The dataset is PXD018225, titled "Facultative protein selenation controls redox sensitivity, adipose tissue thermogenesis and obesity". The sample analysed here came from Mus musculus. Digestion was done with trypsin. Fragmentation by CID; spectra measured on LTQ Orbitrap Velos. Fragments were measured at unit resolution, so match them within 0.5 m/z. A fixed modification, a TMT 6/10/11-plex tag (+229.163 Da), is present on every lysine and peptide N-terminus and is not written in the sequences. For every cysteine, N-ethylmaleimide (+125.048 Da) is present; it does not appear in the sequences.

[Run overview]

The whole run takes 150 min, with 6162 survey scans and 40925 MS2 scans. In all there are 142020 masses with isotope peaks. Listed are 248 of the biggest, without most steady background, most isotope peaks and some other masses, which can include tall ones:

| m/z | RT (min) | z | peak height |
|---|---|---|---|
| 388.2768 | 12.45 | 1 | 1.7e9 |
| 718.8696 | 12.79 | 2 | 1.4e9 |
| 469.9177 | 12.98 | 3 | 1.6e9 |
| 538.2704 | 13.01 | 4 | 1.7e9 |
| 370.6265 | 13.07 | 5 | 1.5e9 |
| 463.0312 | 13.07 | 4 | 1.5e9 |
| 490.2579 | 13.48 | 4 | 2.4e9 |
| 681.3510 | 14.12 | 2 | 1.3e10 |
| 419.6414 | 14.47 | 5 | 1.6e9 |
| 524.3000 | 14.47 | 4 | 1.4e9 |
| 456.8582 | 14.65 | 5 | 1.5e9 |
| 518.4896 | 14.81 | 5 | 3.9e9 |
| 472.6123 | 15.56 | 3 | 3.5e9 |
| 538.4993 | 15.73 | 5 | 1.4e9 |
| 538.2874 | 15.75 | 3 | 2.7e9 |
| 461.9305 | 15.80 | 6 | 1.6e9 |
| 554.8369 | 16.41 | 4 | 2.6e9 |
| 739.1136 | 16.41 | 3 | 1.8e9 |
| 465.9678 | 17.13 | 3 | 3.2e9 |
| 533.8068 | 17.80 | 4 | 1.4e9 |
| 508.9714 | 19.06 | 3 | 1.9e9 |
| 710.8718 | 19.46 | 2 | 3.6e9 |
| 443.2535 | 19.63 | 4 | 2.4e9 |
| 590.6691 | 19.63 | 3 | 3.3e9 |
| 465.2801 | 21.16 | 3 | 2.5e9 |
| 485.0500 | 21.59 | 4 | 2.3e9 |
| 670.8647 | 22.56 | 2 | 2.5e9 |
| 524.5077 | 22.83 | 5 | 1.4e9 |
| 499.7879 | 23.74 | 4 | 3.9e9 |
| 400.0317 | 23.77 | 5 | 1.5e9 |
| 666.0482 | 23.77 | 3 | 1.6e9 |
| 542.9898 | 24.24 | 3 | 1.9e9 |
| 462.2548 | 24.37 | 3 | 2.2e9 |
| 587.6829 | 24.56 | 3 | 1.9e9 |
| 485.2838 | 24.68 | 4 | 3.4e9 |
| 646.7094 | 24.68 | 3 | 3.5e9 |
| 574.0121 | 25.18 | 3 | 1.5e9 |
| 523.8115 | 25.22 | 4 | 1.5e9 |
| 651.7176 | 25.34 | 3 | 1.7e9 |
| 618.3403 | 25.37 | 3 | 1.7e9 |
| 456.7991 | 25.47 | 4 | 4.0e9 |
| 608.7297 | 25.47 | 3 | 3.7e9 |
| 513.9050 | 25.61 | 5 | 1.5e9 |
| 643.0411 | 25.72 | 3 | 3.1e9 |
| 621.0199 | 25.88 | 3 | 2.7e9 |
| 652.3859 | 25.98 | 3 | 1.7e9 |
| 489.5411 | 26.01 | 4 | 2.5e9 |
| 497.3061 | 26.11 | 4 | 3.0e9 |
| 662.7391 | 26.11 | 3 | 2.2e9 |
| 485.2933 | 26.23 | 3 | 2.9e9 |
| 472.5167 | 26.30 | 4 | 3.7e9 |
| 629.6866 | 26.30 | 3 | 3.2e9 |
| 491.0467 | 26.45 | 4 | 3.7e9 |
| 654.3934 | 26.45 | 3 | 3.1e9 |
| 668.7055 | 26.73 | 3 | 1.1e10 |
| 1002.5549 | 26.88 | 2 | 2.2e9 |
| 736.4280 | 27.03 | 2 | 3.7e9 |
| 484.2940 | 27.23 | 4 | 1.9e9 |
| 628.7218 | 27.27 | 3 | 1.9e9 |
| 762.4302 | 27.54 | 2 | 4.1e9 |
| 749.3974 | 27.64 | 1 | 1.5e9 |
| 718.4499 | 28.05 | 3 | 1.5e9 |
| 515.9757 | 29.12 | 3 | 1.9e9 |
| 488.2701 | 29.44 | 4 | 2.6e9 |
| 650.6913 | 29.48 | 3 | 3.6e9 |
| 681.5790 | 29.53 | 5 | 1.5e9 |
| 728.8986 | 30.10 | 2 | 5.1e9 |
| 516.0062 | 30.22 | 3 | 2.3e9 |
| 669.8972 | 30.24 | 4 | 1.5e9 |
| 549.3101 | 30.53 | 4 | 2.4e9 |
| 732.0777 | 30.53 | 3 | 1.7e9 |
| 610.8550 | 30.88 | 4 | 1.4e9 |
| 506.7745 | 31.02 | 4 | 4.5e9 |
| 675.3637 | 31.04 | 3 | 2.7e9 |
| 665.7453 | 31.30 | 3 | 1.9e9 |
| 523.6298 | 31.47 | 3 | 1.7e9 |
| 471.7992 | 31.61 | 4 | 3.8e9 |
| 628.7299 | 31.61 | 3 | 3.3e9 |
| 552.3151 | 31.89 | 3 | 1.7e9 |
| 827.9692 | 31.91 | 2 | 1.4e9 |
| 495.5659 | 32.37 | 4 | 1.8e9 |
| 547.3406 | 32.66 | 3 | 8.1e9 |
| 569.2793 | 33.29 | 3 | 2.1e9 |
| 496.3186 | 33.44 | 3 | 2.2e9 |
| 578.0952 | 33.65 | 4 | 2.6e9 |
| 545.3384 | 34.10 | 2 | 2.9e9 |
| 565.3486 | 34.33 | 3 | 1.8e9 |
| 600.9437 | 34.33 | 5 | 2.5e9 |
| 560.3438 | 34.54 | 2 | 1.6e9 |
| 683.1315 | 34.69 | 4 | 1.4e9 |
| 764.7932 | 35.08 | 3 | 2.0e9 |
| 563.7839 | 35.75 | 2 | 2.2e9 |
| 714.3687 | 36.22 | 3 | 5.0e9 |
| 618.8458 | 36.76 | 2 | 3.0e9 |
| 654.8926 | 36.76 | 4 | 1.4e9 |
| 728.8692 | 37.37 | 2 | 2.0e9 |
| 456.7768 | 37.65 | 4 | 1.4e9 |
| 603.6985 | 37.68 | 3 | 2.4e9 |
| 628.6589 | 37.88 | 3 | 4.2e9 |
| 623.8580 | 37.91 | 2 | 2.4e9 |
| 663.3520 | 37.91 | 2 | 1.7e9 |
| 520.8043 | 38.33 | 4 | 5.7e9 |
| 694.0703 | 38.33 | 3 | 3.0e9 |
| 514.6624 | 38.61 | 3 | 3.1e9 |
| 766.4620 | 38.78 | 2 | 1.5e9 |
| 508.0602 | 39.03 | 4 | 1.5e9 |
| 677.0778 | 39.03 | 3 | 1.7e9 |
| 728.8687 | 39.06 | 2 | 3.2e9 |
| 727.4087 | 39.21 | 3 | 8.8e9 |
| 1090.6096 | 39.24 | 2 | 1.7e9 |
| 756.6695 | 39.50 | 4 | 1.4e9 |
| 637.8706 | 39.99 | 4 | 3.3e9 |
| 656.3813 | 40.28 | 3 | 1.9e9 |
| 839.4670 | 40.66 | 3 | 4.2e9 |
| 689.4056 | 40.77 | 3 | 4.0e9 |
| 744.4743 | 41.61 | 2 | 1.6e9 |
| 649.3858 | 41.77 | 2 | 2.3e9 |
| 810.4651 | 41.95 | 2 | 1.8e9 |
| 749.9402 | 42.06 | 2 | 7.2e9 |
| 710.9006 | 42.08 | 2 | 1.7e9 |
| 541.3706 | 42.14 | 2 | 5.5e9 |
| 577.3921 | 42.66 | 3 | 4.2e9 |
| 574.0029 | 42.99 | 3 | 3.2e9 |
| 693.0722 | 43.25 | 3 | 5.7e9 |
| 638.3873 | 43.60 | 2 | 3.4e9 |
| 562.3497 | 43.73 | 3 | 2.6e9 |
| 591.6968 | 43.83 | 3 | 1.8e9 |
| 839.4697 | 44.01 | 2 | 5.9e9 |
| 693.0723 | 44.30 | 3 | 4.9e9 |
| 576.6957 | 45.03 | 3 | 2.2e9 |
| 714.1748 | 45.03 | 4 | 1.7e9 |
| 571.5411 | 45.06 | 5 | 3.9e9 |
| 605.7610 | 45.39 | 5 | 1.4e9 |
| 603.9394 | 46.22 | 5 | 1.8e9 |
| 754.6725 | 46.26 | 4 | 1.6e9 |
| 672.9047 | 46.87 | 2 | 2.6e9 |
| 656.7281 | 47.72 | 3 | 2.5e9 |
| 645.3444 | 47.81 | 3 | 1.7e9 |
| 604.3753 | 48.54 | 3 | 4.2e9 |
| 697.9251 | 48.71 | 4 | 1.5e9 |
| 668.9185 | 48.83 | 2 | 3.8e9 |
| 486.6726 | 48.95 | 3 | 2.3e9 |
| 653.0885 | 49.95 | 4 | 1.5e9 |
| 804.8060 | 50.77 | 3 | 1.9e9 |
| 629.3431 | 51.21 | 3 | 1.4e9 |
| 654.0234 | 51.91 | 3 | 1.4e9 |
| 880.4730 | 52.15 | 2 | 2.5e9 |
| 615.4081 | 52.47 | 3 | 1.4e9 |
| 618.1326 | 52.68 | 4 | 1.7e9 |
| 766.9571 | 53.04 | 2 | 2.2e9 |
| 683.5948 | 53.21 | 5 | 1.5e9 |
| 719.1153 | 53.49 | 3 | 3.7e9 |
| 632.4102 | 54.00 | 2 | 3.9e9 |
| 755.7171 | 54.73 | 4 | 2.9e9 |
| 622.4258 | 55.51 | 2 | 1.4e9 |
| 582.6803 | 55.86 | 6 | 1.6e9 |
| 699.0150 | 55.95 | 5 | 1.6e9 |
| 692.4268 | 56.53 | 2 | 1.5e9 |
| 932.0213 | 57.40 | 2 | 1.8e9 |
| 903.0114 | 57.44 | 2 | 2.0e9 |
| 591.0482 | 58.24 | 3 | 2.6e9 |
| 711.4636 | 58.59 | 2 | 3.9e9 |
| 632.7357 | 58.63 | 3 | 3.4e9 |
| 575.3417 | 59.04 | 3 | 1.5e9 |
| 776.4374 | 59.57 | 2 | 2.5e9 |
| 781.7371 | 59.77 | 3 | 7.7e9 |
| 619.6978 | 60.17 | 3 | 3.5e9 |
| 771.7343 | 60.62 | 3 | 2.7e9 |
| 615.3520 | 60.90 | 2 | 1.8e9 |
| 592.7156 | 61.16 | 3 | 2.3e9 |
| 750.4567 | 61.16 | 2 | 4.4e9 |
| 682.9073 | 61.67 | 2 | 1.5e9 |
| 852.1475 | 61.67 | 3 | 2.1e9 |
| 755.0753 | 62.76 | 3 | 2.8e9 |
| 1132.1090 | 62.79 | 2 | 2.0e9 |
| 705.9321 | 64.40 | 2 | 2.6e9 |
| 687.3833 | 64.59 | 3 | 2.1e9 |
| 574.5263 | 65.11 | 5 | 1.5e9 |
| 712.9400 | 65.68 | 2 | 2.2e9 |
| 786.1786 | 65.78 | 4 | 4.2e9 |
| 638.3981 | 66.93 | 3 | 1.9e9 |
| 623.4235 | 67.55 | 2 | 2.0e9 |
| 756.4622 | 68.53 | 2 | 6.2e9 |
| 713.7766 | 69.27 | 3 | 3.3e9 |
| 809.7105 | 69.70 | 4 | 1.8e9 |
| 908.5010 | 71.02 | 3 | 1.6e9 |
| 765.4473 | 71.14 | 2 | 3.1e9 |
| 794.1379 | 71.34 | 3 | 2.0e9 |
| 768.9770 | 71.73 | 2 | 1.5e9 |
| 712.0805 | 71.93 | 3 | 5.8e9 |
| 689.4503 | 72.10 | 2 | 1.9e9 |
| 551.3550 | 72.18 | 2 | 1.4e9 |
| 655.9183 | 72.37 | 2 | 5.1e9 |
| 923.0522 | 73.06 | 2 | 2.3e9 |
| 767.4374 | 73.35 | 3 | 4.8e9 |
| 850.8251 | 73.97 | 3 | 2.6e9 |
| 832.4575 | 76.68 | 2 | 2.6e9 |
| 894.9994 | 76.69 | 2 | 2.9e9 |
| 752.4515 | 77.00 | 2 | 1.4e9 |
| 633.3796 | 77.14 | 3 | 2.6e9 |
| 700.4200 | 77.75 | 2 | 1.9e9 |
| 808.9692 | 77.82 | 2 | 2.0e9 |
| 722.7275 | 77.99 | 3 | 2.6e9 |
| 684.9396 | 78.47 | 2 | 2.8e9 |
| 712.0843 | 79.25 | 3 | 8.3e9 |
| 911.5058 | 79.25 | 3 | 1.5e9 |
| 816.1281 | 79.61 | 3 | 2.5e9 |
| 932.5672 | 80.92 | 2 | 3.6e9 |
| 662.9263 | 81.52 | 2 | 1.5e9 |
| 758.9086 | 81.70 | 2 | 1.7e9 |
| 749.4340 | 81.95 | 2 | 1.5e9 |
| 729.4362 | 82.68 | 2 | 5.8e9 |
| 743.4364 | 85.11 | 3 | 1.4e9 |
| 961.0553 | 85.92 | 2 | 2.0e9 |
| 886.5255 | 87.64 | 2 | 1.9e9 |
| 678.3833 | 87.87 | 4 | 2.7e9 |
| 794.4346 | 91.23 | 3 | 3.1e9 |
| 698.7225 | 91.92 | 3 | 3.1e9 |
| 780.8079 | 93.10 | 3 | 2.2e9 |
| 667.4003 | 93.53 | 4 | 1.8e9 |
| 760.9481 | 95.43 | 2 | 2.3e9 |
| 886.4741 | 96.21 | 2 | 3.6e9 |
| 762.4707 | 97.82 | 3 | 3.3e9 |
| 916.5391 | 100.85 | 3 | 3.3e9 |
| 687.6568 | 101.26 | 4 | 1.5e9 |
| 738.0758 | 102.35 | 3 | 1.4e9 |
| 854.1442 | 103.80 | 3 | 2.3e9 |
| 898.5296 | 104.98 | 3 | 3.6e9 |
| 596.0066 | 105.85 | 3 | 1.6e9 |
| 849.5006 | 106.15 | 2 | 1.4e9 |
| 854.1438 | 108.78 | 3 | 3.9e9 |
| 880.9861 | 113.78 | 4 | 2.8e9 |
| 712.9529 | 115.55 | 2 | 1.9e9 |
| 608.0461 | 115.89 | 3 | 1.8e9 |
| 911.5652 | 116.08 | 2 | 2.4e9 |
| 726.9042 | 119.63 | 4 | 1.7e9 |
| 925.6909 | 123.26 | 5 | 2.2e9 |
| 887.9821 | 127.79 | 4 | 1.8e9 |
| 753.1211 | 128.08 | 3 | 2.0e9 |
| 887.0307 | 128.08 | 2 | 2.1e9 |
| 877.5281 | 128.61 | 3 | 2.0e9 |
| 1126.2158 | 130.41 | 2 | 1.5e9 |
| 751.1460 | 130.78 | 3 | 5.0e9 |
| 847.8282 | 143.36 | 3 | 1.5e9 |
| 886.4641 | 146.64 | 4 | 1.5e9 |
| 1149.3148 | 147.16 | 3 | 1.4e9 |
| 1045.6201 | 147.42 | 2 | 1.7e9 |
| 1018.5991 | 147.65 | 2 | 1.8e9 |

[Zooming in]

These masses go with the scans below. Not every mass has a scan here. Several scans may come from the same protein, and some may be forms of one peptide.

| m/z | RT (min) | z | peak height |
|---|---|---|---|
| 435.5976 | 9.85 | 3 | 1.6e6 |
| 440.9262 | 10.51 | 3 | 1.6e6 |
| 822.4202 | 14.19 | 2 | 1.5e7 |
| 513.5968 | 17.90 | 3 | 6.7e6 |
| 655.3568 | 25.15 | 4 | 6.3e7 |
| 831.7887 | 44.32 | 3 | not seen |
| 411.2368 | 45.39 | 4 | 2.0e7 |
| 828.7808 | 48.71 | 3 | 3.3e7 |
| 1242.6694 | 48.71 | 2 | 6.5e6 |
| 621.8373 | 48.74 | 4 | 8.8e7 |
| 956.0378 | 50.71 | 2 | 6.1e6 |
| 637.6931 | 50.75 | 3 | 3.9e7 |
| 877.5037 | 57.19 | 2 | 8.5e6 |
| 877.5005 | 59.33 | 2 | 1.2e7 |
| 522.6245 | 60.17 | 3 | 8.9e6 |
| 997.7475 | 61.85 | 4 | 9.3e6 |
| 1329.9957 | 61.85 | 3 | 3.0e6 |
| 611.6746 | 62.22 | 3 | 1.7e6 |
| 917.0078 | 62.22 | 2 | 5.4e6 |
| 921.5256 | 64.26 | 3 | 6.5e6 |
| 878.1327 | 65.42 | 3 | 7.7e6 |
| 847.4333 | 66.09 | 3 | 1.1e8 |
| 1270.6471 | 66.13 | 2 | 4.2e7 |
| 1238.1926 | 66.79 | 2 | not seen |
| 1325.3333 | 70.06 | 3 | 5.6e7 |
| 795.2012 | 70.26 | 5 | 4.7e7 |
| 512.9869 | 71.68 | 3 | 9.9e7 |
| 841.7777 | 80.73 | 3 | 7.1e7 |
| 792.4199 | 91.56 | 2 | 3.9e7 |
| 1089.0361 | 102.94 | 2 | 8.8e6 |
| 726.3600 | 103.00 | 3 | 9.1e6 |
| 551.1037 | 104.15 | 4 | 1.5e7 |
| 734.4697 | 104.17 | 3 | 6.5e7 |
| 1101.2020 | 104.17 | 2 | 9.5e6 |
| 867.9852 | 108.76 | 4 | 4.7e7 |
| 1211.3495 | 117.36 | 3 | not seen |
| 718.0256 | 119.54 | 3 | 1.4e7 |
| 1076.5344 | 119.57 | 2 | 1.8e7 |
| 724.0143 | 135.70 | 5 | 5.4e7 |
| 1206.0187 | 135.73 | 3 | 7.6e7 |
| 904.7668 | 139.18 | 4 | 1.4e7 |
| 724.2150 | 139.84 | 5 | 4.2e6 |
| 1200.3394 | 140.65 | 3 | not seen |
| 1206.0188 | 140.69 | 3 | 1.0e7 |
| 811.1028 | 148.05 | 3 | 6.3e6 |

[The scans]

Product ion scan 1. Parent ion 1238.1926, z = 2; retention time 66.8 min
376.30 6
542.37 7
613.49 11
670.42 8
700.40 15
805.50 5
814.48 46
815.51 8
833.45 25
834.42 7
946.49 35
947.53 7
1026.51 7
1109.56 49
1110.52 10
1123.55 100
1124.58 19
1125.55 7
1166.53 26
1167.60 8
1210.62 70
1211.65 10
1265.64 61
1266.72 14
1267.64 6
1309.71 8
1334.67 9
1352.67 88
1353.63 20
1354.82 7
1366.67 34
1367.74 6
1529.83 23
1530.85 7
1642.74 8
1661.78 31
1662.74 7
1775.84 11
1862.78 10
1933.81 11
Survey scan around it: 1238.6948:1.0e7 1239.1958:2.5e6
Fragment matches: y1 376.30; b3 542.37; b4 613.49; b5 670.42; y4 700.40; a6 805.50; y5 814.48; b6 833.45; b6 isotope 834.42; b7 946.49; b7 isotope 947.53; y7 1026.51; b8 1109.56; b8 isotope 1110.52; y8 1123.55; y8 isotope 1124.58; b9 1166.53; b9 isotope 1167.60; y9 1210.62; y9 isotope 1211.65; b10 1265.64; b10 isotope 1266.72; y10 1309.71; b11-H2O 1334.67; b11 1352.67; b11 isotope 1353.63; y11 1366.67; y11 isotope 1367.74; y12 1529.83; y12 isotope 1530.85; y13 1642.74; b14 1661.78; b14 isotope 1662.74; b15 1775.84; y15 1862.78; y16 1933.81
Peptide: AQIAGYLYGVSPPDNPQVK (confident, 99%)
From: Pre-mRNA-processing-splicing factor 8 (Prpf8, Q99PV0)

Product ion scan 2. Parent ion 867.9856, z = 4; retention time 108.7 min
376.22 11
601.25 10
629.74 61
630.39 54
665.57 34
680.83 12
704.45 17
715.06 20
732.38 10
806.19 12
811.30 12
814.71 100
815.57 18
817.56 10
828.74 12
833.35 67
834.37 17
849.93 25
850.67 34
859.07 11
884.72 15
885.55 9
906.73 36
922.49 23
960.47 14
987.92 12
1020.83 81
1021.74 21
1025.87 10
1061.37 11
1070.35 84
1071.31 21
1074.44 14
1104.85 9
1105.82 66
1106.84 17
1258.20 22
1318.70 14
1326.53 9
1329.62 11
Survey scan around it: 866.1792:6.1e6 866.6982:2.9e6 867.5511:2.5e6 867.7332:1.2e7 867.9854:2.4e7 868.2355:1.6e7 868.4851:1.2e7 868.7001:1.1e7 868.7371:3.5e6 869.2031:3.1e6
Fragment matches: -
Peptide: no reliable match

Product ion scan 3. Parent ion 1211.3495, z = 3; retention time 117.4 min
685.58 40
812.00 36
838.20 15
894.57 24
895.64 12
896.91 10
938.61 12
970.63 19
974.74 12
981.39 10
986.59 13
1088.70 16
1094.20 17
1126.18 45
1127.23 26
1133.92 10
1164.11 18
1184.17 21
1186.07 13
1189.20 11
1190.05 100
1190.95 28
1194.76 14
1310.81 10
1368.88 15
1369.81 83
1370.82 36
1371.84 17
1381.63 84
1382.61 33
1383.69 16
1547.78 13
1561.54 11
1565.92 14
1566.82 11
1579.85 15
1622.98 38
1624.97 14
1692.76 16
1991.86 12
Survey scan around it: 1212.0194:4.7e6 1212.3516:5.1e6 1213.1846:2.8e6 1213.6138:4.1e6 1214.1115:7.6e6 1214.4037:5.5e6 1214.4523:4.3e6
Fragment matches: y9++ or y16+++ 685.58; y12++ 812.00; b6 894.57; b6 isotope 895.64; y14++ 896.91; y15++ 970.63; y5 974.74; b7 981.39; y6 1088.70; y18++ 1126.18; y19++ 1184.17; y9 or y22++ 1369.81; b10 1381.63; b10 isotope 1382.61; y11 1565.92; y11 isotope 1566.82; b12 1579.85; y12 1622.98; b13 1692.76; b16-H2O 1991.86
Peptide: VVGYFVSGCDPTIM[+15.9949]GIGPVPAINGALKK (probable, 90%)
From: 3-ketoacyl-CoA thiolase, mitochondrial (Acaa2, Q8BWT1)

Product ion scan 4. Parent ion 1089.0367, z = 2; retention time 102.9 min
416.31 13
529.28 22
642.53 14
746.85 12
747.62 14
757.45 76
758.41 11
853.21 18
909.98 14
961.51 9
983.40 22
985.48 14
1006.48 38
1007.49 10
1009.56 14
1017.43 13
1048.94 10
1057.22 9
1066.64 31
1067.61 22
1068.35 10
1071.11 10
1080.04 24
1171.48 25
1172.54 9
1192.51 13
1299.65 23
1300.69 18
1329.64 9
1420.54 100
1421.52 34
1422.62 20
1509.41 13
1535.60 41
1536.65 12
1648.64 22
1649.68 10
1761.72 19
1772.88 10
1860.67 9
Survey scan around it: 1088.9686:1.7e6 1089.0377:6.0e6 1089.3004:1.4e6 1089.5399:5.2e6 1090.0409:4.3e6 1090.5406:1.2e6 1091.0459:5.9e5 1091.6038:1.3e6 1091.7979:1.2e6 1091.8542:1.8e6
Fragment matches: b2 416.31; b3 529.28; b4 642.53; b5 757.45; b5 isotope 758.41; b6 985.48; y8 1006.48; y8 isotope 1007.49; prec-H2O++ 1080.04; b8 1171.48; b8 isotope 1172.54; y10 1192.51; b10 1329.64; y11 1420.54; y11 isotope 1421.52; y12 1535.60; y12 isotope 1536.65; y13 1648.64; y13 isotope 1649.68; y14 1761.72
Peptide: SVLLDCGEGTFGQLCR (confident, 99%)
From: Zinc phosphodiesterase ELAC protein 2 (Elac2, Q80Y81)

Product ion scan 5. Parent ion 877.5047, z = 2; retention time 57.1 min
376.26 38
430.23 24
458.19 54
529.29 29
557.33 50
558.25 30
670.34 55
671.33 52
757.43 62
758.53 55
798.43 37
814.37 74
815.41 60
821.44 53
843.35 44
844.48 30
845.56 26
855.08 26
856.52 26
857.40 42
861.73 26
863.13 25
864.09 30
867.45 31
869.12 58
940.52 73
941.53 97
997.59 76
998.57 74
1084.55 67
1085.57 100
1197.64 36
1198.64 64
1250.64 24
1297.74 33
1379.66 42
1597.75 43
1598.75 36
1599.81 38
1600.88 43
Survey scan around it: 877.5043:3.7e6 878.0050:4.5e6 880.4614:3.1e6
Fragment matches: y1 376.26; a1 430.23; b1 458.19; a2 529.29; b2 557.33; b3 670.34; b4 757.43; b5 814.37; y5 843.35; y5 isotope 844.48; y6 940.52; y7 997.59; y8 1084.55; y9 1197.64
Peptide: CVLSGPPQLEK (confident, 99%)
From: Zinc phosphodiesterase ELAC protein 2 (Elac2, Q80Y81)

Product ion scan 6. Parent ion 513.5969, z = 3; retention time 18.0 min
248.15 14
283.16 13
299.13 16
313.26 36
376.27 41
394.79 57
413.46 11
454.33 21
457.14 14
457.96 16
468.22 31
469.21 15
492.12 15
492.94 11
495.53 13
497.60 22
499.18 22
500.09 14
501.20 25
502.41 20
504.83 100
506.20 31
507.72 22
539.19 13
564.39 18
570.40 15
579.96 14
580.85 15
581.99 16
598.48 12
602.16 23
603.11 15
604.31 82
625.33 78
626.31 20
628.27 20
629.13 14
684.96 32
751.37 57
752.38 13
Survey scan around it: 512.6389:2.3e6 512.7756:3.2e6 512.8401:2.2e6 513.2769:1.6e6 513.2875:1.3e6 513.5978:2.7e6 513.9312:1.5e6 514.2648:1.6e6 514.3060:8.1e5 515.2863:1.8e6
Fragment matches: b3++ 313.26; y1 376.27; b4++ 394.79; y4++ 457.96; b5++ 468.22; prec-H2O+++ 507.72; y2 604.31; b3 625.33; b3 isotope 626.31; y3 751.37; y3 isotope 752.38
Peptide: EEHYFCK (probable, 90%)
From: ADP-ribose glycohydrolase MACROD1 (Macrod1, Q922B1)

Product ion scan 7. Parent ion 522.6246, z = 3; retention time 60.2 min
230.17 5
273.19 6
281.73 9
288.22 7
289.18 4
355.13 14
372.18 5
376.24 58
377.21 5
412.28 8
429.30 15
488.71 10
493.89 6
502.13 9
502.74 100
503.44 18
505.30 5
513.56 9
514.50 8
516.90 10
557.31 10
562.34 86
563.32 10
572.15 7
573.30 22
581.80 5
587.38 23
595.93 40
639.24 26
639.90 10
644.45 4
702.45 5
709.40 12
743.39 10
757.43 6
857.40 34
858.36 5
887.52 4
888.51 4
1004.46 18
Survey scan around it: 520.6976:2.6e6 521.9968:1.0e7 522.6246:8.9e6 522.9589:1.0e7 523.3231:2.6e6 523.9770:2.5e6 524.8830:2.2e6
Fragment matches: y2++ 281.73; y3++ 355.13; b4++ 372.18; y1 376.24; y1 isotope 377.21; y4++ 412.28; b5++ 429.30; b6-H2O++ 493.89; b6++ 502.74; y5++ 505.30; prec-H2O+++ 516.90; b3 557.31; y2 562.34; y2 isotope 563.32; b7++ 595.93; y3 709.40; b4 743.39; b5 857.40; b5 isotope 858.36; b6 1004.46
Peptide: EPTWNFWK (confident, 99%)
From: Glutathione peroxidase 7 (Gpx7, Q99LJ6)

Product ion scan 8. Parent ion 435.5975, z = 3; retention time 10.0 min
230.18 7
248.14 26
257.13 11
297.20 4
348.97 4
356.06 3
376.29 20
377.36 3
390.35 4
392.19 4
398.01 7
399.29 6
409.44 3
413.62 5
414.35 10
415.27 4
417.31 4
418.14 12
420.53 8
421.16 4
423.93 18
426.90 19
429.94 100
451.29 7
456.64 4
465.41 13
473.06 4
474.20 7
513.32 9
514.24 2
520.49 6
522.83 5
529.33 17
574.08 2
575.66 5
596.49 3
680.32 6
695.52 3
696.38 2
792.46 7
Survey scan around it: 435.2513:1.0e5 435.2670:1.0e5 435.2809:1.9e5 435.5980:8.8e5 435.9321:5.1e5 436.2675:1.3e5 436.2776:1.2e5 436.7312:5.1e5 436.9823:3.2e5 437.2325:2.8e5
Fragment matches: -
Peptide: unknown

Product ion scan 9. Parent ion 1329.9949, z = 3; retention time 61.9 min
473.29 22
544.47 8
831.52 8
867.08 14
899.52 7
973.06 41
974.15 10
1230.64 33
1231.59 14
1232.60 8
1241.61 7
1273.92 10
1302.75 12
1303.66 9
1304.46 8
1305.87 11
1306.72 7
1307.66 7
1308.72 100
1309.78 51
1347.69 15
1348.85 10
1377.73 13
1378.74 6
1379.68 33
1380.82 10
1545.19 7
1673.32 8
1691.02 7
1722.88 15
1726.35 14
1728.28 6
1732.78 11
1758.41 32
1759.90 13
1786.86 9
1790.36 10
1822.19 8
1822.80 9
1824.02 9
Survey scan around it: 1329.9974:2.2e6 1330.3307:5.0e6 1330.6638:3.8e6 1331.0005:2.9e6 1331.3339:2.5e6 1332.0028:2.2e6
Fragment matches: y2 473.29; y3 544.47; b11++ 831.52; b12++ 867.08; y7 899.52; b14++ 973.06; y10 1230.64; y10 isotope 1231.59; b19++ 1241.61; b20++ 1305.87; y11 1377.73; y11 isotope 1378.74; b21++ 1379.68; b24++ 1545.19; b27++ 1673.32; y14 1722.88; b12 1732.78; b29++ 1758.41; y29++ 1786.86; y30++ 1822.80
Peptide: DAPWTSNSSEKAPDM[+15.9949]SSSEEFPSFGAQVAPK (probable, 90%)
From: Vigilin (Hdlbp, Q8VDJ3)

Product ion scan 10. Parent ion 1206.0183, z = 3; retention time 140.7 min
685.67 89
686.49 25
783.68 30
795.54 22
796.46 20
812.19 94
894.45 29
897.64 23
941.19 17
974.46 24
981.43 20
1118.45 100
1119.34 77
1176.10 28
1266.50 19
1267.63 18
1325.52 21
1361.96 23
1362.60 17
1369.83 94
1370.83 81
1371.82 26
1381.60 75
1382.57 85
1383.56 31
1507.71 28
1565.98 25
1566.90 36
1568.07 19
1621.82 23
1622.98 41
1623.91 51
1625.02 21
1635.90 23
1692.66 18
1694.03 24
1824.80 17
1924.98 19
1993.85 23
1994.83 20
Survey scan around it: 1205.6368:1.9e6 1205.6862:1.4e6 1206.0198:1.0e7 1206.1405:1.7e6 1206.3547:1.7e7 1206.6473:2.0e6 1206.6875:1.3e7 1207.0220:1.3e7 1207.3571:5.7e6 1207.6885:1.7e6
Compared with scan 3, this peptide measures about 15.99 Da lighter. The peaks in common include that scan's b6, b7, b10, b13, y11, y12 and y12++. Moved by the same mass, divided by the ion's charge: that scan's y18++ to 1118.45, y19++ to 1176.10.
Fragment matches: y9++ 685.67; y11++ 783.68; b5 795.54; y12++ 812.19; b6 894.45; b15++ or y23+++ 941.19; b7 981.43; y18++ 1118.45; y19++ 1176.10; b9 1266.50; b9 isotope 1267.63; y22++ 1361.96; y9 1369.83; y9 isotope 1370.83; b10 1381.60; y11 1565.98; y12 1622.98; b13 1692.66; b16 1993.85; b16 isotope 1994.83
Peptide: VVGYFVSGCDPTIMGIGPVPAINGALKK (probable, 90%)
From: 3-ketoacyl-CoA thiolase, mitochondrial (Acaa2, Q8BWT1)

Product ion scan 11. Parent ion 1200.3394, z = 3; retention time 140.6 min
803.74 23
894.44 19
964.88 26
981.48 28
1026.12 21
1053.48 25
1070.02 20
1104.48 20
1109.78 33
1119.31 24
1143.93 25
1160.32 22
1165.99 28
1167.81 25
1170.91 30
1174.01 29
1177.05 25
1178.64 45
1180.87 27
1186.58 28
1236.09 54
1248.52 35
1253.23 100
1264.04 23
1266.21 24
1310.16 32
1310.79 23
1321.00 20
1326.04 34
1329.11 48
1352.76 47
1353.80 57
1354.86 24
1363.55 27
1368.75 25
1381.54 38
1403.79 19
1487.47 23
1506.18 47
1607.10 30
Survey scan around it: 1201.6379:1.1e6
Fragment matches: y12++ 803.74; b6 894.44; b7 981.48; b17++ 1026.12; y18++ 1109.78; b9-H2O 1248.52; y21++ 1310.16; y9 1352.76; b10-H2O 1363.55; b10 1381.54
Peptide: VVGYFVSGCDPTIMGIGPVPAIN[-17.0265]GALKK (unlikely, 35%)
From: 3-ketoacyl-CoA thiolase, mitochondrial (Acaa2, Q8BWT1), if the peptide is right

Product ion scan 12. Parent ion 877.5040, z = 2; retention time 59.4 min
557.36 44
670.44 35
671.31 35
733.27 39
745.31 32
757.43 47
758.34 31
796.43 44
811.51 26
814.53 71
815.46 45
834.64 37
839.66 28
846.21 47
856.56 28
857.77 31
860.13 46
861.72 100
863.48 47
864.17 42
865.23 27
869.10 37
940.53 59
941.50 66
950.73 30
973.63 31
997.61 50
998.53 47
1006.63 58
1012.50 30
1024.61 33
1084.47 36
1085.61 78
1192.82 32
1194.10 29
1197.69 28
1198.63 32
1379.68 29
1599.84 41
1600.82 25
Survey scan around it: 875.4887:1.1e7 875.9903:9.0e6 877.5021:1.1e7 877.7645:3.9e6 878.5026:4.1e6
The same precursor as scan 5, but 2 min later. Recurring here: that scan's b2, b3, b4, b5, y6, y7, y8 and y9.
Fragment matches: b2 557.36; b3 670.44; b4 757.43; b5-H2O 796.43; b5 814.53; b5 isotope 815.46; y6 940.53; y7 997.61; y8 1084.47; y9 1197.69
Peptide: CVLSGPPQLEK (probable, 90%)
From: Zinc phosphodiesterase ELAC protein 2 (Elac2, Q80Y81)

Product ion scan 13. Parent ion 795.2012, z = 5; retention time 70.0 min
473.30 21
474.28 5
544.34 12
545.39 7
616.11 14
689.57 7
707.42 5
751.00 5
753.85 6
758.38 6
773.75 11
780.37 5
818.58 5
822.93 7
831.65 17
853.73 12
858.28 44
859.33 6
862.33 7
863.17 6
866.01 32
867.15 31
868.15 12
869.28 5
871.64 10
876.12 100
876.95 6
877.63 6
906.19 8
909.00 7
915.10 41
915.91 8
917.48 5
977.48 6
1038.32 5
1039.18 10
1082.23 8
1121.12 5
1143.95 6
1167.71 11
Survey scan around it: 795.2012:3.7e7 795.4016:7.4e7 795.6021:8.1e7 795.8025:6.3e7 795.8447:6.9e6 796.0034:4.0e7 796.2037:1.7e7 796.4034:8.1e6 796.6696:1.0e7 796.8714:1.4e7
Compared with scan 9, the neutral mass is about 15.99 Da lighter. Recurring here: that scan's b11++, y2 and y3.
Fragment matches: y2 473.30; y2 isotope 474.28; y3 544.34; y10++ 616.11; y11++ 689.57; y13++ 818.58; b11++ 831.65; b16++ 1082.23
Peptide: DAPWTSNSSEKAPDMSSSEEFPSFGAQVAPK (probable, 90%)
From: Vigilin (Hdlbp, Q8VDJ3)

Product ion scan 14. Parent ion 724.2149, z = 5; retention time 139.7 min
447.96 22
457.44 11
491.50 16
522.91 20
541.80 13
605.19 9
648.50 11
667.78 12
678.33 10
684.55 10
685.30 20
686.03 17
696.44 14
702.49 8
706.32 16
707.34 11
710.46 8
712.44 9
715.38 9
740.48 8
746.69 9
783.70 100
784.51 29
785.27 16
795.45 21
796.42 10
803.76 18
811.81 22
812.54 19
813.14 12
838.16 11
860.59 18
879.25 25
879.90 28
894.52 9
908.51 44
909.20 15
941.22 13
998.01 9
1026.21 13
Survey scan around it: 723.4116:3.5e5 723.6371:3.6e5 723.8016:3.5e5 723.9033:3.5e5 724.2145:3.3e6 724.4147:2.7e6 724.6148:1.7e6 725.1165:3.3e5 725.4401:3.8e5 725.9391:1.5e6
Fragment matches: b4 648.50; y11++ 783.70; b5 795.45; b5 isotope 796.42; b6 894.52; y22+++ 908.51; b15++ or y23+++ 941.22; b17++ 1026.21
Peptide: VVGYFVSGCDPTIMGIGPVPAINGALKK selected as M+1 (probable, 85%)
From: 3-ketoacyl-CoA thiolase, mitochondrial (Acaa2, Q8BWT1)

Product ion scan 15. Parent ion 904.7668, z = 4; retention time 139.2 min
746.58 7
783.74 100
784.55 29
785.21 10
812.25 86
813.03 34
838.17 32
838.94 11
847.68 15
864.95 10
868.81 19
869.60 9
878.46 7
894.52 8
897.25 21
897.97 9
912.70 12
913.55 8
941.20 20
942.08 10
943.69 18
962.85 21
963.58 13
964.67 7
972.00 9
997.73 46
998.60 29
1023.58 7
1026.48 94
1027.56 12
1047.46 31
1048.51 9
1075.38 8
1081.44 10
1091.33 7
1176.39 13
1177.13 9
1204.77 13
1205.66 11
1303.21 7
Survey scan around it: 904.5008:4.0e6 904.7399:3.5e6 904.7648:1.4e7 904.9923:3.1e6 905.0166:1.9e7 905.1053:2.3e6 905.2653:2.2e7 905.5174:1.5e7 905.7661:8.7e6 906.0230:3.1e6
The same neutral mass as scan 10, at another charge, but 2 min earlier. Shared peaks include scan 10's b6, y11++ and y12++.
Fragment matches: y11++ 783.74; y12++ 812.25; y13++ 868.81; b6 894.52; y14++ 897.25; b14++ 912.70; b15++ or y23+++ 941.20; y15++ 962.85; b7-H2O 963.58; b7-H2O isotope 964.67; b16++ 997.73; b17++ 1026.48
Peptide: VVGYFVSGCDPTIMGIGPVPAINGALKK (probable, 90%)
From: 3-ketoacyl-CoA thiolase, mitochondrial (Acaa2, Q8BWT1)

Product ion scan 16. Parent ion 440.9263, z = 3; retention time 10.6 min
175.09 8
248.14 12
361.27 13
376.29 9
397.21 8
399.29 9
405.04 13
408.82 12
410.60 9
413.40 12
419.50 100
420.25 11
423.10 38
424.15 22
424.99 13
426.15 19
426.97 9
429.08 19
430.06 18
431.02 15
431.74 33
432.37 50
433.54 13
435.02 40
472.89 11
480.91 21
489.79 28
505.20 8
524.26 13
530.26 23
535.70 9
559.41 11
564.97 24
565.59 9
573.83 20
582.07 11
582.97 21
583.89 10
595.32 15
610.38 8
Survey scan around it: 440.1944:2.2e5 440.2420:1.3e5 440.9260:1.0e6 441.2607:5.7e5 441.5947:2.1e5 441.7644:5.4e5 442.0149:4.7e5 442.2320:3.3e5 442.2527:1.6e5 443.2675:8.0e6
Fragment matches: y1 175.09; y3 361.27; b6++ 399.29; y8++ 419.50; prec-H2O+++ 435.02; b7++ 480.91; y4 524.26; b8++ 530.26; b9++ 573.83; y5 595.32; b4-NH3 610.38
Peptide: RPGSVAYVSR (confident, 99%)
From: ATP-citrate synthase (Acly, Q91V92)

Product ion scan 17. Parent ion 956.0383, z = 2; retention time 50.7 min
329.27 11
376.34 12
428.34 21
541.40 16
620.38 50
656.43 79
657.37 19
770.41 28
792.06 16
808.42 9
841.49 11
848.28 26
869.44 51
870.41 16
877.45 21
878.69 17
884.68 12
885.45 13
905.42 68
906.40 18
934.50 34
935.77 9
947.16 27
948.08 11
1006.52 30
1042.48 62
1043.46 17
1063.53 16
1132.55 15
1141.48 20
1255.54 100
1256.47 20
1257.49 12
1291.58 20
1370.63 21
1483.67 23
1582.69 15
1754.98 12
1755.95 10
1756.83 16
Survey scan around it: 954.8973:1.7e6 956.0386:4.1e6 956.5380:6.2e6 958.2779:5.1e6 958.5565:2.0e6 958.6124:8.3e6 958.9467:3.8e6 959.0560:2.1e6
Fragment matches: b1 329.27; y1 376.34; b2 428.34; b3 541.40; y3 620.38; b4 656.43; b4 isotope 657.37; b5 770.41; y11++ 792.06; a6 841.49; y4 848.28; b6 869.44; b6 isotope 870.41; y5 905.42; y5 isotope 906.40; prec-H2O++ 947.16; b7 1006.52; y6 1042.48; y6 isotope 1043.46; b8 1063.53; y7 1141.48; y8 1255.54; y8 isotope 1256.47; b9 1291.58; y9 1370.63; y10 1483.67; y11 1582.69
Peptide: VVIDNVHGCPFK (confident, 99%)
From: FAST kinase domain-containing protein 2, mitochondrial (Fastkd2, Q922E6)

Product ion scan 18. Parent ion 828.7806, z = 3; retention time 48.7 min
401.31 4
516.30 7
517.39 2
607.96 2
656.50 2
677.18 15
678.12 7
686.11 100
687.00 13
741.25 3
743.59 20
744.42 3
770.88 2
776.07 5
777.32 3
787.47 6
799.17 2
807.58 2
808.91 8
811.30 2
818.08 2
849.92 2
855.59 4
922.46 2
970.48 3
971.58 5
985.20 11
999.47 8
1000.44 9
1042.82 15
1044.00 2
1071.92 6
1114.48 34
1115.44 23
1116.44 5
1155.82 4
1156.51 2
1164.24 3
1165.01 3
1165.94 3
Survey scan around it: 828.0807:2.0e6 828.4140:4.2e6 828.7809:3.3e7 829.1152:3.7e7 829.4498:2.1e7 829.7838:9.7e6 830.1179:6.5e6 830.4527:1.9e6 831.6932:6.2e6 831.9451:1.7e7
Fragment matches: y3 401.31; y4 516.30; y4 isotope 517.39; b4 656.50; y9-H2O++ 677.18; y9++ 686.11; y10++ 743.59; y6 787.47; b12++ 985.20; b6 999.47; b13++ 1042.82; b7 1114.48; b7 isotope 1115.44; b15++ 1155.82
Peptide: IAELCDDPKERDDILR (confident, 99%)
From: Vinculin (Vcl, Q64727)

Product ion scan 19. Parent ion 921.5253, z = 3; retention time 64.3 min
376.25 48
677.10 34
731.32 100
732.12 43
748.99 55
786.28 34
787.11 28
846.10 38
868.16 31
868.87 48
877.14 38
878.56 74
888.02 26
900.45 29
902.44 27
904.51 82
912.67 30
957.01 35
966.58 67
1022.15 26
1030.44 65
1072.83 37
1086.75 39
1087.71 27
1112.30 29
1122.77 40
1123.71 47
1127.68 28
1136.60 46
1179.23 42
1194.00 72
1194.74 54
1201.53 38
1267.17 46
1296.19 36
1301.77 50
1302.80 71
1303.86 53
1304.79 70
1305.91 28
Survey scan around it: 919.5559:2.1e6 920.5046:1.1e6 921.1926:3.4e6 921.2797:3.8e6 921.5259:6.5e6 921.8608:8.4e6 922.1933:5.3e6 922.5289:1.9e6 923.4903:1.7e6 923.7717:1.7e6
Fragment matches: y1 376.25; b9++ 731.32; b11++ 846.10; y11++ 888.02; b12++ 902.44; b13++ 966.58; b14++ 1030.44; y7 1072.83; y15++ 1086.75; b16++ or y16++ 1136.60; b17++ 1194.00; y17++ 1201.53; y9 1301.77
Peptide: MMVGNNLKDTQLQQIVDK (confident, 99%)
From: Calcineurin subunit B type 1 (Ppp3r1, Q63810)

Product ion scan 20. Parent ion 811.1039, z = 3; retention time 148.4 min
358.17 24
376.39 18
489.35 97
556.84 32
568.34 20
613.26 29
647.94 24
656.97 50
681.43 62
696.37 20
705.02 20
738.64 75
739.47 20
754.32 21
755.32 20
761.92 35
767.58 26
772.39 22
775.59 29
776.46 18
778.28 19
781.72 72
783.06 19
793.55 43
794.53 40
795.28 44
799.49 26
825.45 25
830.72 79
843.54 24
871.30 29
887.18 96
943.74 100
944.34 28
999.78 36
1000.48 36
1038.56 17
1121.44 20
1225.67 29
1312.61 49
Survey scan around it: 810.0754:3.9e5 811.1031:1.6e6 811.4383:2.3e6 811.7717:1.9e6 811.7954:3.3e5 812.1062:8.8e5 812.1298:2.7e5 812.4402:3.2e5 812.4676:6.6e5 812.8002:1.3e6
Fragment matches: b13++ 738.64; y7-H2O 754.32; y7 772.39; b6 778.28; b14++ 795.28; y8-H2O 825.45; b15++ 830.72; y8 843.54; b16++ 887.18; b17++ 943.74; b18++ 1000.48; b20++ 1121.44; y14 1312.61
Peptide: YAVGSACIGGGQGIALIIQNTA (possible, 60%)
From: 3-ketoacyl-CoA thiolase, mitochondrial (Acaa2, Q8BWT1), if the peptide is right

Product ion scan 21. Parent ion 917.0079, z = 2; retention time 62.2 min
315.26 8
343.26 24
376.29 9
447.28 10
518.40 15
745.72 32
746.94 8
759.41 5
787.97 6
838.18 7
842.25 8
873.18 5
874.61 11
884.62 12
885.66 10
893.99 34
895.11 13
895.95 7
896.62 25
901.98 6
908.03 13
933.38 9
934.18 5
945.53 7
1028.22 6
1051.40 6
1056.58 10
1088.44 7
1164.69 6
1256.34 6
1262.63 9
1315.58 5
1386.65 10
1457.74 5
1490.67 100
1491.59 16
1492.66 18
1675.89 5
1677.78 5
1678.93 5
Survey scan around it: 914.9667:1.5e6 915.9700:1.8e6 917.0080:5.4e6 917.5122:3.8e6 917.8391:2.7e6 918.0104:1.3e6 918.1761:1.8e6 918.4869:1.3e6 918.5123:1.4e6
Fragment matches: a1 315.26; b1 343.26; y1 376.29; y2 447.28; y3 518.40; y12++ 745.72; b5 759.41; y6 874.61; prec-H2O++ 908.03; y7 945.53; y8-H2O 1056.58; b8 1088.44; y10 1262.63; b10 1315.58; b11 1386.65; b12 1457.74; y12 1490.67; y12 isotope 1491.59
Peptide: LPMGMT[+27.9949]AENLAAK (probable, 90%)
From: 3-ketoacyl-CoA thiolase, mitochondrial (Acaa2, Q8BWT1)

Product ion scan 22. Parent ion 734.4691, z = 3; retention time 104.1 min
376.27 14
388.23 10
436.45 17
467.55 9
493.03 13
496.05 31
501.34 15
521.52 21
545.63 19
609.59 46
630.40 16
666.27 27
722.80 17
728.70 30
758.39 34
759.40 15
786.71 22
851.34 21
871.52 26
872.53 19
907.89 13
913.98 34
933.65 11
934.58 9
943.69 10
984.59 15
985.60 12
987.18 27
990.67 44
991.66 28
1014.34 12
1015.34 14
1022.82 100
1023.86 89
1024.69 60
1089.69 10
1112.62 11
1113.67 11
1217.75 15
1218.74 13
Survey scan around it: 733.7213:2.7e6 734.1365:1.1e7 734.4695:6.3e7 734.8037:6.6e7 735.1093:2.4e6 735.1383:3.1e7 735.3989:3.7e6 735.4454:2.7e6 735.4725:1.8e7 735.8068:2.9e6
Fragment matches: y1 376.27; b2 388.23; b6++ 436.45; y4++ 467.55; b7++ 493.03; y5++ 496.05; b3 501.34; b8++ 521.52; y6++ 545.63; y8++ 609.59; b4 630.40; y9++ 666.27; y10++ 722.80; prec-H2O+++ 728.70; b5 758.39; b5 isotope 759.40; y11++ 786.71; y12++ 851.34; b6 871.52; b6 isotope 872.53; y13++ 907.89; b14++ 913.98; y4 933.65; b7 984.59; y5 990.67; y5 isotope 991.66; y6 1089.69; b9 1112.62; y8 1217.75; y8 isotope 1218.74
Peptide: SALEQLLGAVGSLKK (confident, 99%)
From: Transmembrane protein 176B (Tmem176b, Q9R1Q6)

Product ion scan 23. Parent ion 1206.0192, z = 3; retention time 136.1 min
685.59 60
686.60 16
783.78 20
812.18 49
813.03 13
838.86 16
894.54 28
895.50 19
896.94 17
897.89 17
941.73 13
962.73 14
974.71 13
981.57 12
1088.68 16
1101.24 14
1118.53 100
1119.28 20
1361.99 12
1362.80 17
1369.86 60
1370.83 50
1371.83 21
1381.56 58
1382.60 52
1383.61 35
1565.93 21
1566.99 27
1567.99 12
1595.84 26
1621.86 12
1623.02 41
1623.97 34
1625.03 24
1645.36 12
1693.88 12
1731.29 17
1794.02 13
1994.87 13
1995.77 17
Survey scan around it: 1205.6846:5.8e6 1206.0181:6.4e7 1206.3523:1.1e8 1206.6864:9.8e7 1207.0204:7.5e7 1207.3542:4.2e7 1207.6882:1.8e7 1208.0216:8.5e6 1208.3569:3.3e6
Same neutral mass as scan 15, in a different charge state, but 3 min earlier. The peaks in common include that scan's b6, y12++, y14++ and y15++.
Fragment matches: y9++ 685.59; y12++ 812.18; b6 894.54; b6 isotope 895.50; y14++ 896.94; y15++ 962.73; y5 974.71; b7 981.57; y6 1088.68; y18++ 1118.53; y22++ 1361.99; y9 1369.86; y9 isotope 1370.83; b10 1381.56; b10 isotope 1382.60; y11 1565.93; y12 1623.02; y12 isotope 1623.97
Peptide: VVGYFVSGCDPTIMGIGPVPAINGALKK (probable, 90%)
From: 3-ketoacyl-CoA thiolase, mitochondrial (Acaa2, Q8BWT1)

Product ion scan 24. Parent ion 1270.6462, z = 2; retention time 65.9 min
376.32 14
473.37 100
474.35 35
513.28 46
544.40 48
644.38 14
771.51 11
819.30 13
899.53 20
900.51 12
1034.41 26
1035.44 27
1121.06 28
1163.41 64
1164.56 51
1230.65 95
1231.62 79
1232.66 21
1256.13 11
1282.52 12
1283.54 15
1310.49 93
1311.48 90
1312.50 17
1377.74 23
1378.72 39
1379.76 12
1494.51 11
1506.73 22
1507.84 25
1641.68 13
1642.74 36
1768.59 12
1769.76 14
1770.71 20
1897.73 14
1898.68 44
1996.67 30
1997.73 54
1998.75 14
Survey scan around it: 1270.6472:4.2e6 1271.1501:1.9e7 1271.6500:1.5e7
Relative to scan 9, the neutral mass is about 1447.69 Da lighter. The peaks in common include scan 9's y2, y3, y7, y10 and y11.
Fragment matches: y1 376.32; y2 473.37; y2 isotope 474.35; b3 513.28; y3 544.40; b4 644.38; y5 771.51; y7 899.53; y7 isotope 900.51; b8 1034.41; b9 1163.41; b9 isotope 1164.56; y10 1230.65; y10 isotope 1231.62; a10 1282.52; b10 1310.49; b10 isotope 1311.48; y11 1377.74; b12 1494.51; y12 1506.73; y12 isotope 1507.84; b13 1641.68; b15 1769.76; b16 1897.73
Peptide: APDMSSSEEFPSFGAQVAPK (confident, 99%)
From: Vigilin (Hdlbp, Q8VDJ3)

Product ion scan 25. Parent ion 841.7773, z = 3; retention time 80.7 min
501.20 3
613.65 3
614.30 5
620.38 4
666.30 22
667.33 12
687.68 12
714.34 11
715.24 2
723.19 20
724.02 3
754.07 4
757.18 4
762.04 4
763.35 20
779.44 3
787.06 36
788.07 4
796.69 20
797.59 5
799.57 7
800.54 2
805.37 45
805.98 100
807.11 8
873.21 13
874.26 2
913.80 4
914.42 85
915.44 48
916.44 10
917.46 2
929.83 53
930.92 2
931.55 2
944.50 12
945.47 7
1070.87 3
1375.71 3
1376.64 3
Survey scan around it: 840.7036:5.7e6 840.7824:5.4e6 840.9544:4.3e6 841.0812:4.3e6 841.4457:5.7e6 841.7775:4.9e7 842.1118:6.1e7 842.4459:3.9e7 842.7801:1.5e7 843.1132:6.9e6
Fragment matches: -
Peptide: no reliable match

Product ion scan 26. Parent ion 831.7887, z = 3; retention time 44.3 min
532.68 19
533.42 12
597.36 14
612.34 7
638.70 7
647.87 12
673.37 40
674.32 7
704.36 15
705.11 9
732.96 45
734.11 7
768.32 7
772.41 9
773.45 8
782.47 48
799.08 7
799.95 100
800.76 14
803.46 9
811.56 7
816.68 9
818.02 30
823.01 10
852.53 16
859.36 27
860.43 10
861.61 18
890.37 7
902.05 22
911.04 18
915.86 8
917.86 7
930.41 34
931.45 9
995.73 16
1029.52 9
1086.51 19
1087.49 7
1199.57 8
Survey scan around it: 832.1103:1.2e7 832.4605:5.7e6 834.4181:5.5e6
Fragment matches: b8++ 532.68; b9++ 597.36; b10-H2O++ 638.70; b10++ 647.87; y5 673.37; y5 isotope 674.32; b11++ 704.36; b12++ 732.96; y6 772.41; b13++ 782.47; b6-H2O 803.46; b14++ 818.02; b15-H2O++ 852.53; y7 859.36; y7 isotope 860.43; b15++ 861.61; b16-H2O++ 902.05; b16++ 911.04; y8 930.41; y8 isotope 931.45; y9 1029.52; y10 1086.51; y10 isotope 1087.49; y11 1199.57
Peptide: GRPAPLQDETLGVASVPSQWR (probable, 90%)
From: Cytoplasmic dynein 2 intermediate chain 2 (Dync2i2, Q5U4F6)

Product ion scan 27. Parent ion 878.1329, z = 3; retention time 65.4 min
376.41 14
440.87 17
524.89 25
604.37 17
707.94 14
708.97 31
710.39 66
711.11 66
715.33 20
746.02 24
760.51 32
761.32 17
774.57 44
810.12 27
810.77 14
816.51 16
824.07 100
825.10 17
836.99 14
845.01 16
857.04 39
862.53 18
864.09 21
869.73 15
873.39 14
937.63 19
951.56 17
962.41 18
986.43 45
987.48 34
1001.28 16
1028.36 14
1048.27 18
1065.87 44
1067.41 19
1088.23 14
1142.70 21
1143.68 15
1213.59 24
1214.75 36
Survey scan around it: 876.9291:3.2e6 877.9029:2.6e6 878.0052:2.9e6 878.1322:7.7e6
Fragment matches: b4++ 376.41; b5++ 440.87; b7++ 604.37; b9++ 710.39; b10++ 746.02; y6 760.51; y6 isotope 761.32; b11++ 774.57; b12++ 824.07; b5-H2O 862.53; y7 873.39; a6 951.56; b6-NH3 962.41; y8 986.43; y8 isotope 987.48; b15++ 1001.28; b16++ 1065.87; y10 1142.70; y10 isotope 1143.68; y11 1213.59
Peptide: REHVEVCPDAGVIIQELSQR (confident, 99%)
From: Protein arginine methyltransferase NDUFAF7, mitochondrial (Ndufaf7, Q9CWG8)

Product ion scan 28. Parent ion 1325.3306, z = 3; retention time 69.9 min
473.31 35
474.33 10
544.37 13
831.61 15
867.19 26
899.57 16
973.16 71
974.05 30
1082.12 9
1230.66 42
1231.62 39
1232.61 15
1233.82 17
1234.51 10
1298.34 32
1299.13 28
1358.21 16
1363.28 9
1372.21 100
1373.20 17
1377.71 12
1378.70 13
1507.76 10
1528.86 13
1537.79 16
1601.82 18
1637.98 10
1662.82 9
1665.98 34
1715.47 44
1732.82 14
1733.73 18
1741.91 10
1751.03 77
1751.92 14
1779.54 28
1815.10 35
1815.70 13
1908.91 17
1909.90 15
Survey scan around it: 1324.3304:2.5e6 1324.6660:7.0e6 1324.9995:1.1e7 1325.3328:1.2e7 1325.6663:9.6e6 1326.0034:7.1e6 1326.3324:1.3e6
Fragment matches: y2 473.31; y2 isotope 474.33; y3 544.37; y7 899.57; y10 1230.66; y10 isotope 1231.62; b19++ 1233.82; b20++ 1298.34; b21-H2O++ 1363.28; b21++ 1372.21; y11 1377.71; y11 isotope 1378.70; b24-H2O++ 1528.86; b24++ 1537.79; b26++ 1601.82; y27++ 1637.98; b11 1662.82; b27++ 1665.98; b28++ 1715.47; b12 1733.73; b29-H2O++ 1741.91; b29++ 1751.03; y29++ 1779.54; y30++ 1815.10
Peptide: DAPWTSN[+0.9840]SSEKAPDMSSSEEFPSFGAQVAPK selected as M+1 (probable, 90%)
From: Vigilin (Hdlbp, Q8VDJ3)

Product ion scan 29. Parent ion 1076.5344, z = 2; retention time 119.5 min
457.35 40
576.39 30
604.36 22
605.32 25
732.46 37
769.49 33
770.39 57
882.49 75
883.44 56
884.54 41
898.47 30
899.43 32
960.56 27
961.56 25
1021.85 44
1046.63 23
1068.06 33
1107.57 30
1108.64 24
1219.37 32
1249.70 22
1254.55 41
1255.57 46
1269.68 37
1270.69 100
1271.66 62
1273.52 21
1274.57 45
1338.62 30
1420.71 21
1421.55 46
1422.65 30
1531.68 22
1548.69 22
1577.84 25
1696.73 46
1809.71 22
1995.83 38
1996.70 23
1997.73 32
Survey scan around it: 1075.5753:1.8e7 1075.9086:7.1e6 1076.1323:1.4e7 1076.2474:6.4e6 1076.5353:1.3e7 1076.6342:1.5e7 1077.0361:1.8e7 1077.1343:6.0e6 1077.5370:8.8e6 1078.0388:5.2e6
Fragment matches: b2 457.35; a3 576.39; b3 604.36; b4 732.46; y8 898.47; b6 1107.57; b6 isotope 1108.64; b7 1254.55; y10 1273.52; y11 1420.71; y12-NH3 1531.68; y12 1548.69
Peptide: NLFQFCFPAAYYASR (confident, 99%)
From: Glucose-6-phosphatase 3 (G6pc3, Q6NSQ9)

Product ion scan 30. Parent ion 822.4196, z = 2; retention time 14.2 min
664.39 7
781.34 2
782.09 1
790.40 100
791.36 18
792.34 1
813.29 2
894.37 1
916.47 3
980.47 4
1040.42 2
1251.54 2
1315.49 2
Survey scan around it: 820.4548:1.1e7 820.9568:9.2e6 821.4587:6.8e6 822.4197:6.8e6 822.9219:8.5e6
Fragment matches: y6 664.39; b7 980.47
Peptide: VM[+15.9949]QSSSDAAYLAR (probable, 90%)
From: 3-ketoacyl-CoA thiolase, mitochondrial (Acaa2, Q8BWT1)

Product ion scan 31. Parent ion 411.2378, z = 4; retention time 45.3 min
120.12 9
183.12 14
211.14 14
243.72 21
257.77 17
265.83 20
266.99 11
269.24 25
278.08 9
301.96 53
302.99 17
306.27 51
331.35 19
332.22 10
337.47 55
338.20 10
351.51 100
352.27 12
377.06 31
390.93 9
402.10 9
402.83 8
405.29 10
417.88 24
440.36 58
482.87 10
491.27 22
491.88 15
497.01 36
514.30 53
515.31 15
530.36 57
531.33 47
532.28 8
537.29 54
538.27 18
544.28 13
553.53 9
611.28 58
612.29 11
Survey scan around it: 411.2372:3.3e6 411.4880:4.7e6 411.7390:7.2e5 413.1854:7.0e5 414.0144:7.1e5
Fragment matches: immonium F 120.12; b2++ 257.77; y4++ 269.24; b3++ 331.35; y9+++ or b1 377.06; y7++ 417.88; y3 or b5++ 440.36; y8++ 491.27; b6++ 497.01; b2 514.30; b2 isotope 515.31; y4 537.29; y4 isotope 538.27; b7++ 553.53
Peptide: FHFFALLPHQR (confident, 99%)
From: Protein arginine methyltransferase NDUFAF7, mitochondrial (Ndufaf7, Q9CWG8)

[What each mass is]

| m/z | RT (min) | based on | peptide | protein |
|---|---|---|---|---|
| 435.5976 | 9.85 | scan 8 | no label | - |
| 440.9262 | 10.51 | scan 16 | RPGSVAYVSR | Acly |
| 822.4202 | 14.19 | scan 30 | VM[+15.9949]QSSSDAAYLAR | Acaa2 |
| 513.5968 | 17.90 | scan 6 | EEHYFCK | Macrod1 |
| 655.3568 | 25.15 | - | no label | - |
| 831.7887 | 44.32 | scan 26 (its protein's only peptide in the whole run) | GRPAPLQDETLGVASVPSQWR | Dync2i2 (rests on one peptide) |
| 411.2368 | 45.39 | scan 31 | FHFFALLPHQR | Ndufaf7 |
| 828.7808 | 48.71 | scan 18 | IAELCDDPKERDDILR | Vcl |
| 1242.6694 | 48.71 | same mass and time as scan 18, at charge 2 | IAELCDDPKERDDILR | Vcl |
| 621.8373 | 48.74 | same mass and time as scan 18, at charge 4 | IAELCDDPKERDDILR | Vcl |
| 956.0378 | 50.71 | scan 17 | VVIDNVHGCPFK | Fastkd2 |
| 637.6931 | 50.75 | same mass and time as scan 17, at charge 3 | VVIDNVHGCPFK | Fastkd2 |
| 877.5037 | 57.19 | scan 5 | CVLSGPPQLEK | Elac2 |
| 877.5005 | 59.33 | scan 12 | CVLSGPPQLEK | Elac2 |
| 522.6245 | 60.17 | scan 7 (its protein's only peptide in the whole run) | EPTWNFWK | Gpx7 (rests on one peptide) |
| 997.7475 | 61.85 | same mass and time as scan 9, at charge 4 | DAPWTSNSSEKAPDM[+15.9949]SSSEEFPSFGAQVAPK | Hdlbp |
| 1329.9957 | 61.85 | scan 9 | DAPWTSNSSEKAPDM[+15.9949]SSSEEFPSFGAQVAPK | Hdlbp |
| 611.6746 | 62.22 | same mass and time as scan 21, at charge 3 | LPMGMT[+27.9949]AENLAAK | Acaa2 |
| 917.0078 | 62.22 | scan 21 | LPMGMT[+27.9949]AENLAAK | Acaa2 |
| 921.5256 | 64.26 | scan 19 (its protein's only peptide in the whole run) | MMVGNNLKDTQLQQIVDK | Ppp3r1 (rests on one peptide) |
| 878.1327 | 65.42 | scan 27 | REHVEVCPDAGVIIQELSQR | Ndufaf7 |
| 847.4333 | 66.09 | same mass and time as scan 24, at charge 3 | APDMSSSEEFPSFGAQVAPK | Hdlbp |
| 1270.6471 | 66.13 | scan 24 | APDMSSSEEFPSFGAQVAPK | Hdlbp |
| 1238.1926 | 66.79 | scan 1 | AQIAGYLYGVSPPDNPQVK | Prpf8 |
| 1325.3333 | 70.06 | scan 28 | DAPWTSN[+0.9840]SSEKAPDMSSSEEFPSFGAQVAPK selected as M+1 | Hdlbp |
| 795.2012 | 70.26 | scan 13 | DAPWTSNSSEKAPDMSSSEEFPSFGAQVAPK | Hdlbp |
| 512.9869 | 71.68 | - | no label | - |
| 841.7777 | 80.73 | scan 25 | no label | - |
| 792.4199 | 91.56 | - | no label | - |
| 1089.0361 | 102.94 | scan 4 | SVLLDCGEGTFGQLCR | Elac2 |
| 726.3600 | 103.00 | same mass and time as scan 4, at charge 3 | SVLLDCGEGTFGQLCR | Elac2 |
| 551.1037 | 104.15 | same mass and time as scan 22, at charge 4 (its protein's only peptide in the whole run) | SALEQLLGAVGSLKK | Tmem176b (rests on one peptide) |
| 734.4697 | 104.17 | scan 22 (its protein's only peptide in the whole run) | SALEQLLGAVGSLKK | Tmem176b (rests on one peptide) |
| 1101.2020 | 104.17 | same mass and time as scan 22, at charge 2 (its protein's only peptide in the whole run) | SALEQLLGAVGSLKK | Tmem176b (rests on one peptide) |
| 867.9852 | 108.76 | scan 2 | no label | - |
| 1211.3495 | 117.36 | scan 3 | VVGYFVSGCDPTIM[+15.9949]GIGPVPAINGALKK | Acaa2 |
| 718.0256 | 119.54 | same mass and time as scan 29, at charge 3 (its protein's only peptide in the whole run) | NLFQFCFPAAYYASR | G6pc3 (rests on one peptide) |
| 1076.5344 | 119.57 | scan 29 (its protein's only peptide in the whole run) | NLFQFCFPAAYYASR | G6pc3 (rests on one peptide) |
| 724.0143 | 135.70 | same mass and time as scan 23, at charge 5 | VVGYFVSGCDPTIMGIGPVPAINGALKK | Acaa2 |
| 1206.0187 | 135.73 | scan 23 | VVGYFVSGCDPTIMGIGPVPAINGALKK | Acaa2 |
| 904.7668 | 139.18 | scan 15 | VVGYFVSGCDPTIMGIGPVPAINGALKK | Acaa2 |
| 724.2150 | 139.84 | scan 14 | VVGYFVSGCDPTIMGIGPVPAINGALKK selected as M+1 | Acaa2 |
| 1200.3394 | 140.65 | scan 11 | VVGYFVSGCDPTIMGIGPVPAIN[-17.0265]GALKK (only a guess) | Acaa2, if the peptide is right |
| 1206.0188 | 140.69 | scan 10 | VVGYFVSGCDPTIMGIGPVPAINGALKK | Acaa2 |
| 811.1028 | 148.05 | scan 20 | YAVGSACIGGGQGIALIIQNTA (uncertain) | Acaa2, if the peptide is right |

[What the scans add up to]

- Scans 3, 10, 14, 15, 21, 23 and 30: 3 peptides of 3-ketoacyl-CoA thiolase, mitochondrial (Acaa2, Q8BWT1). These scans cover residues 59-71, 159-171 and 279-306 of its 397 residues. Scans 11 and 20 may belong here too.
- Scans 4, 5 and 12: 2 peptides of Zinc phosphodiesterase ELAC protein 2 (Elac2, Q80Y81). These scans cover residues 128-138 and 507-522 of its 831 residues.
- Scans 9, 13, 24 and 28: 2 peptides of Vigilin (Hdlbp, Q8VDJ3). These scans cover residues 1230-1260 of its 1268 residues.
- Scans 27 and 31: 2 peptides of Protein arginine methyltransferase NDUFAF7, mitochondrial (Ndufaf7, Q9CWG8). These scans cover residues 264-283 and 397-407 of its 436 residues.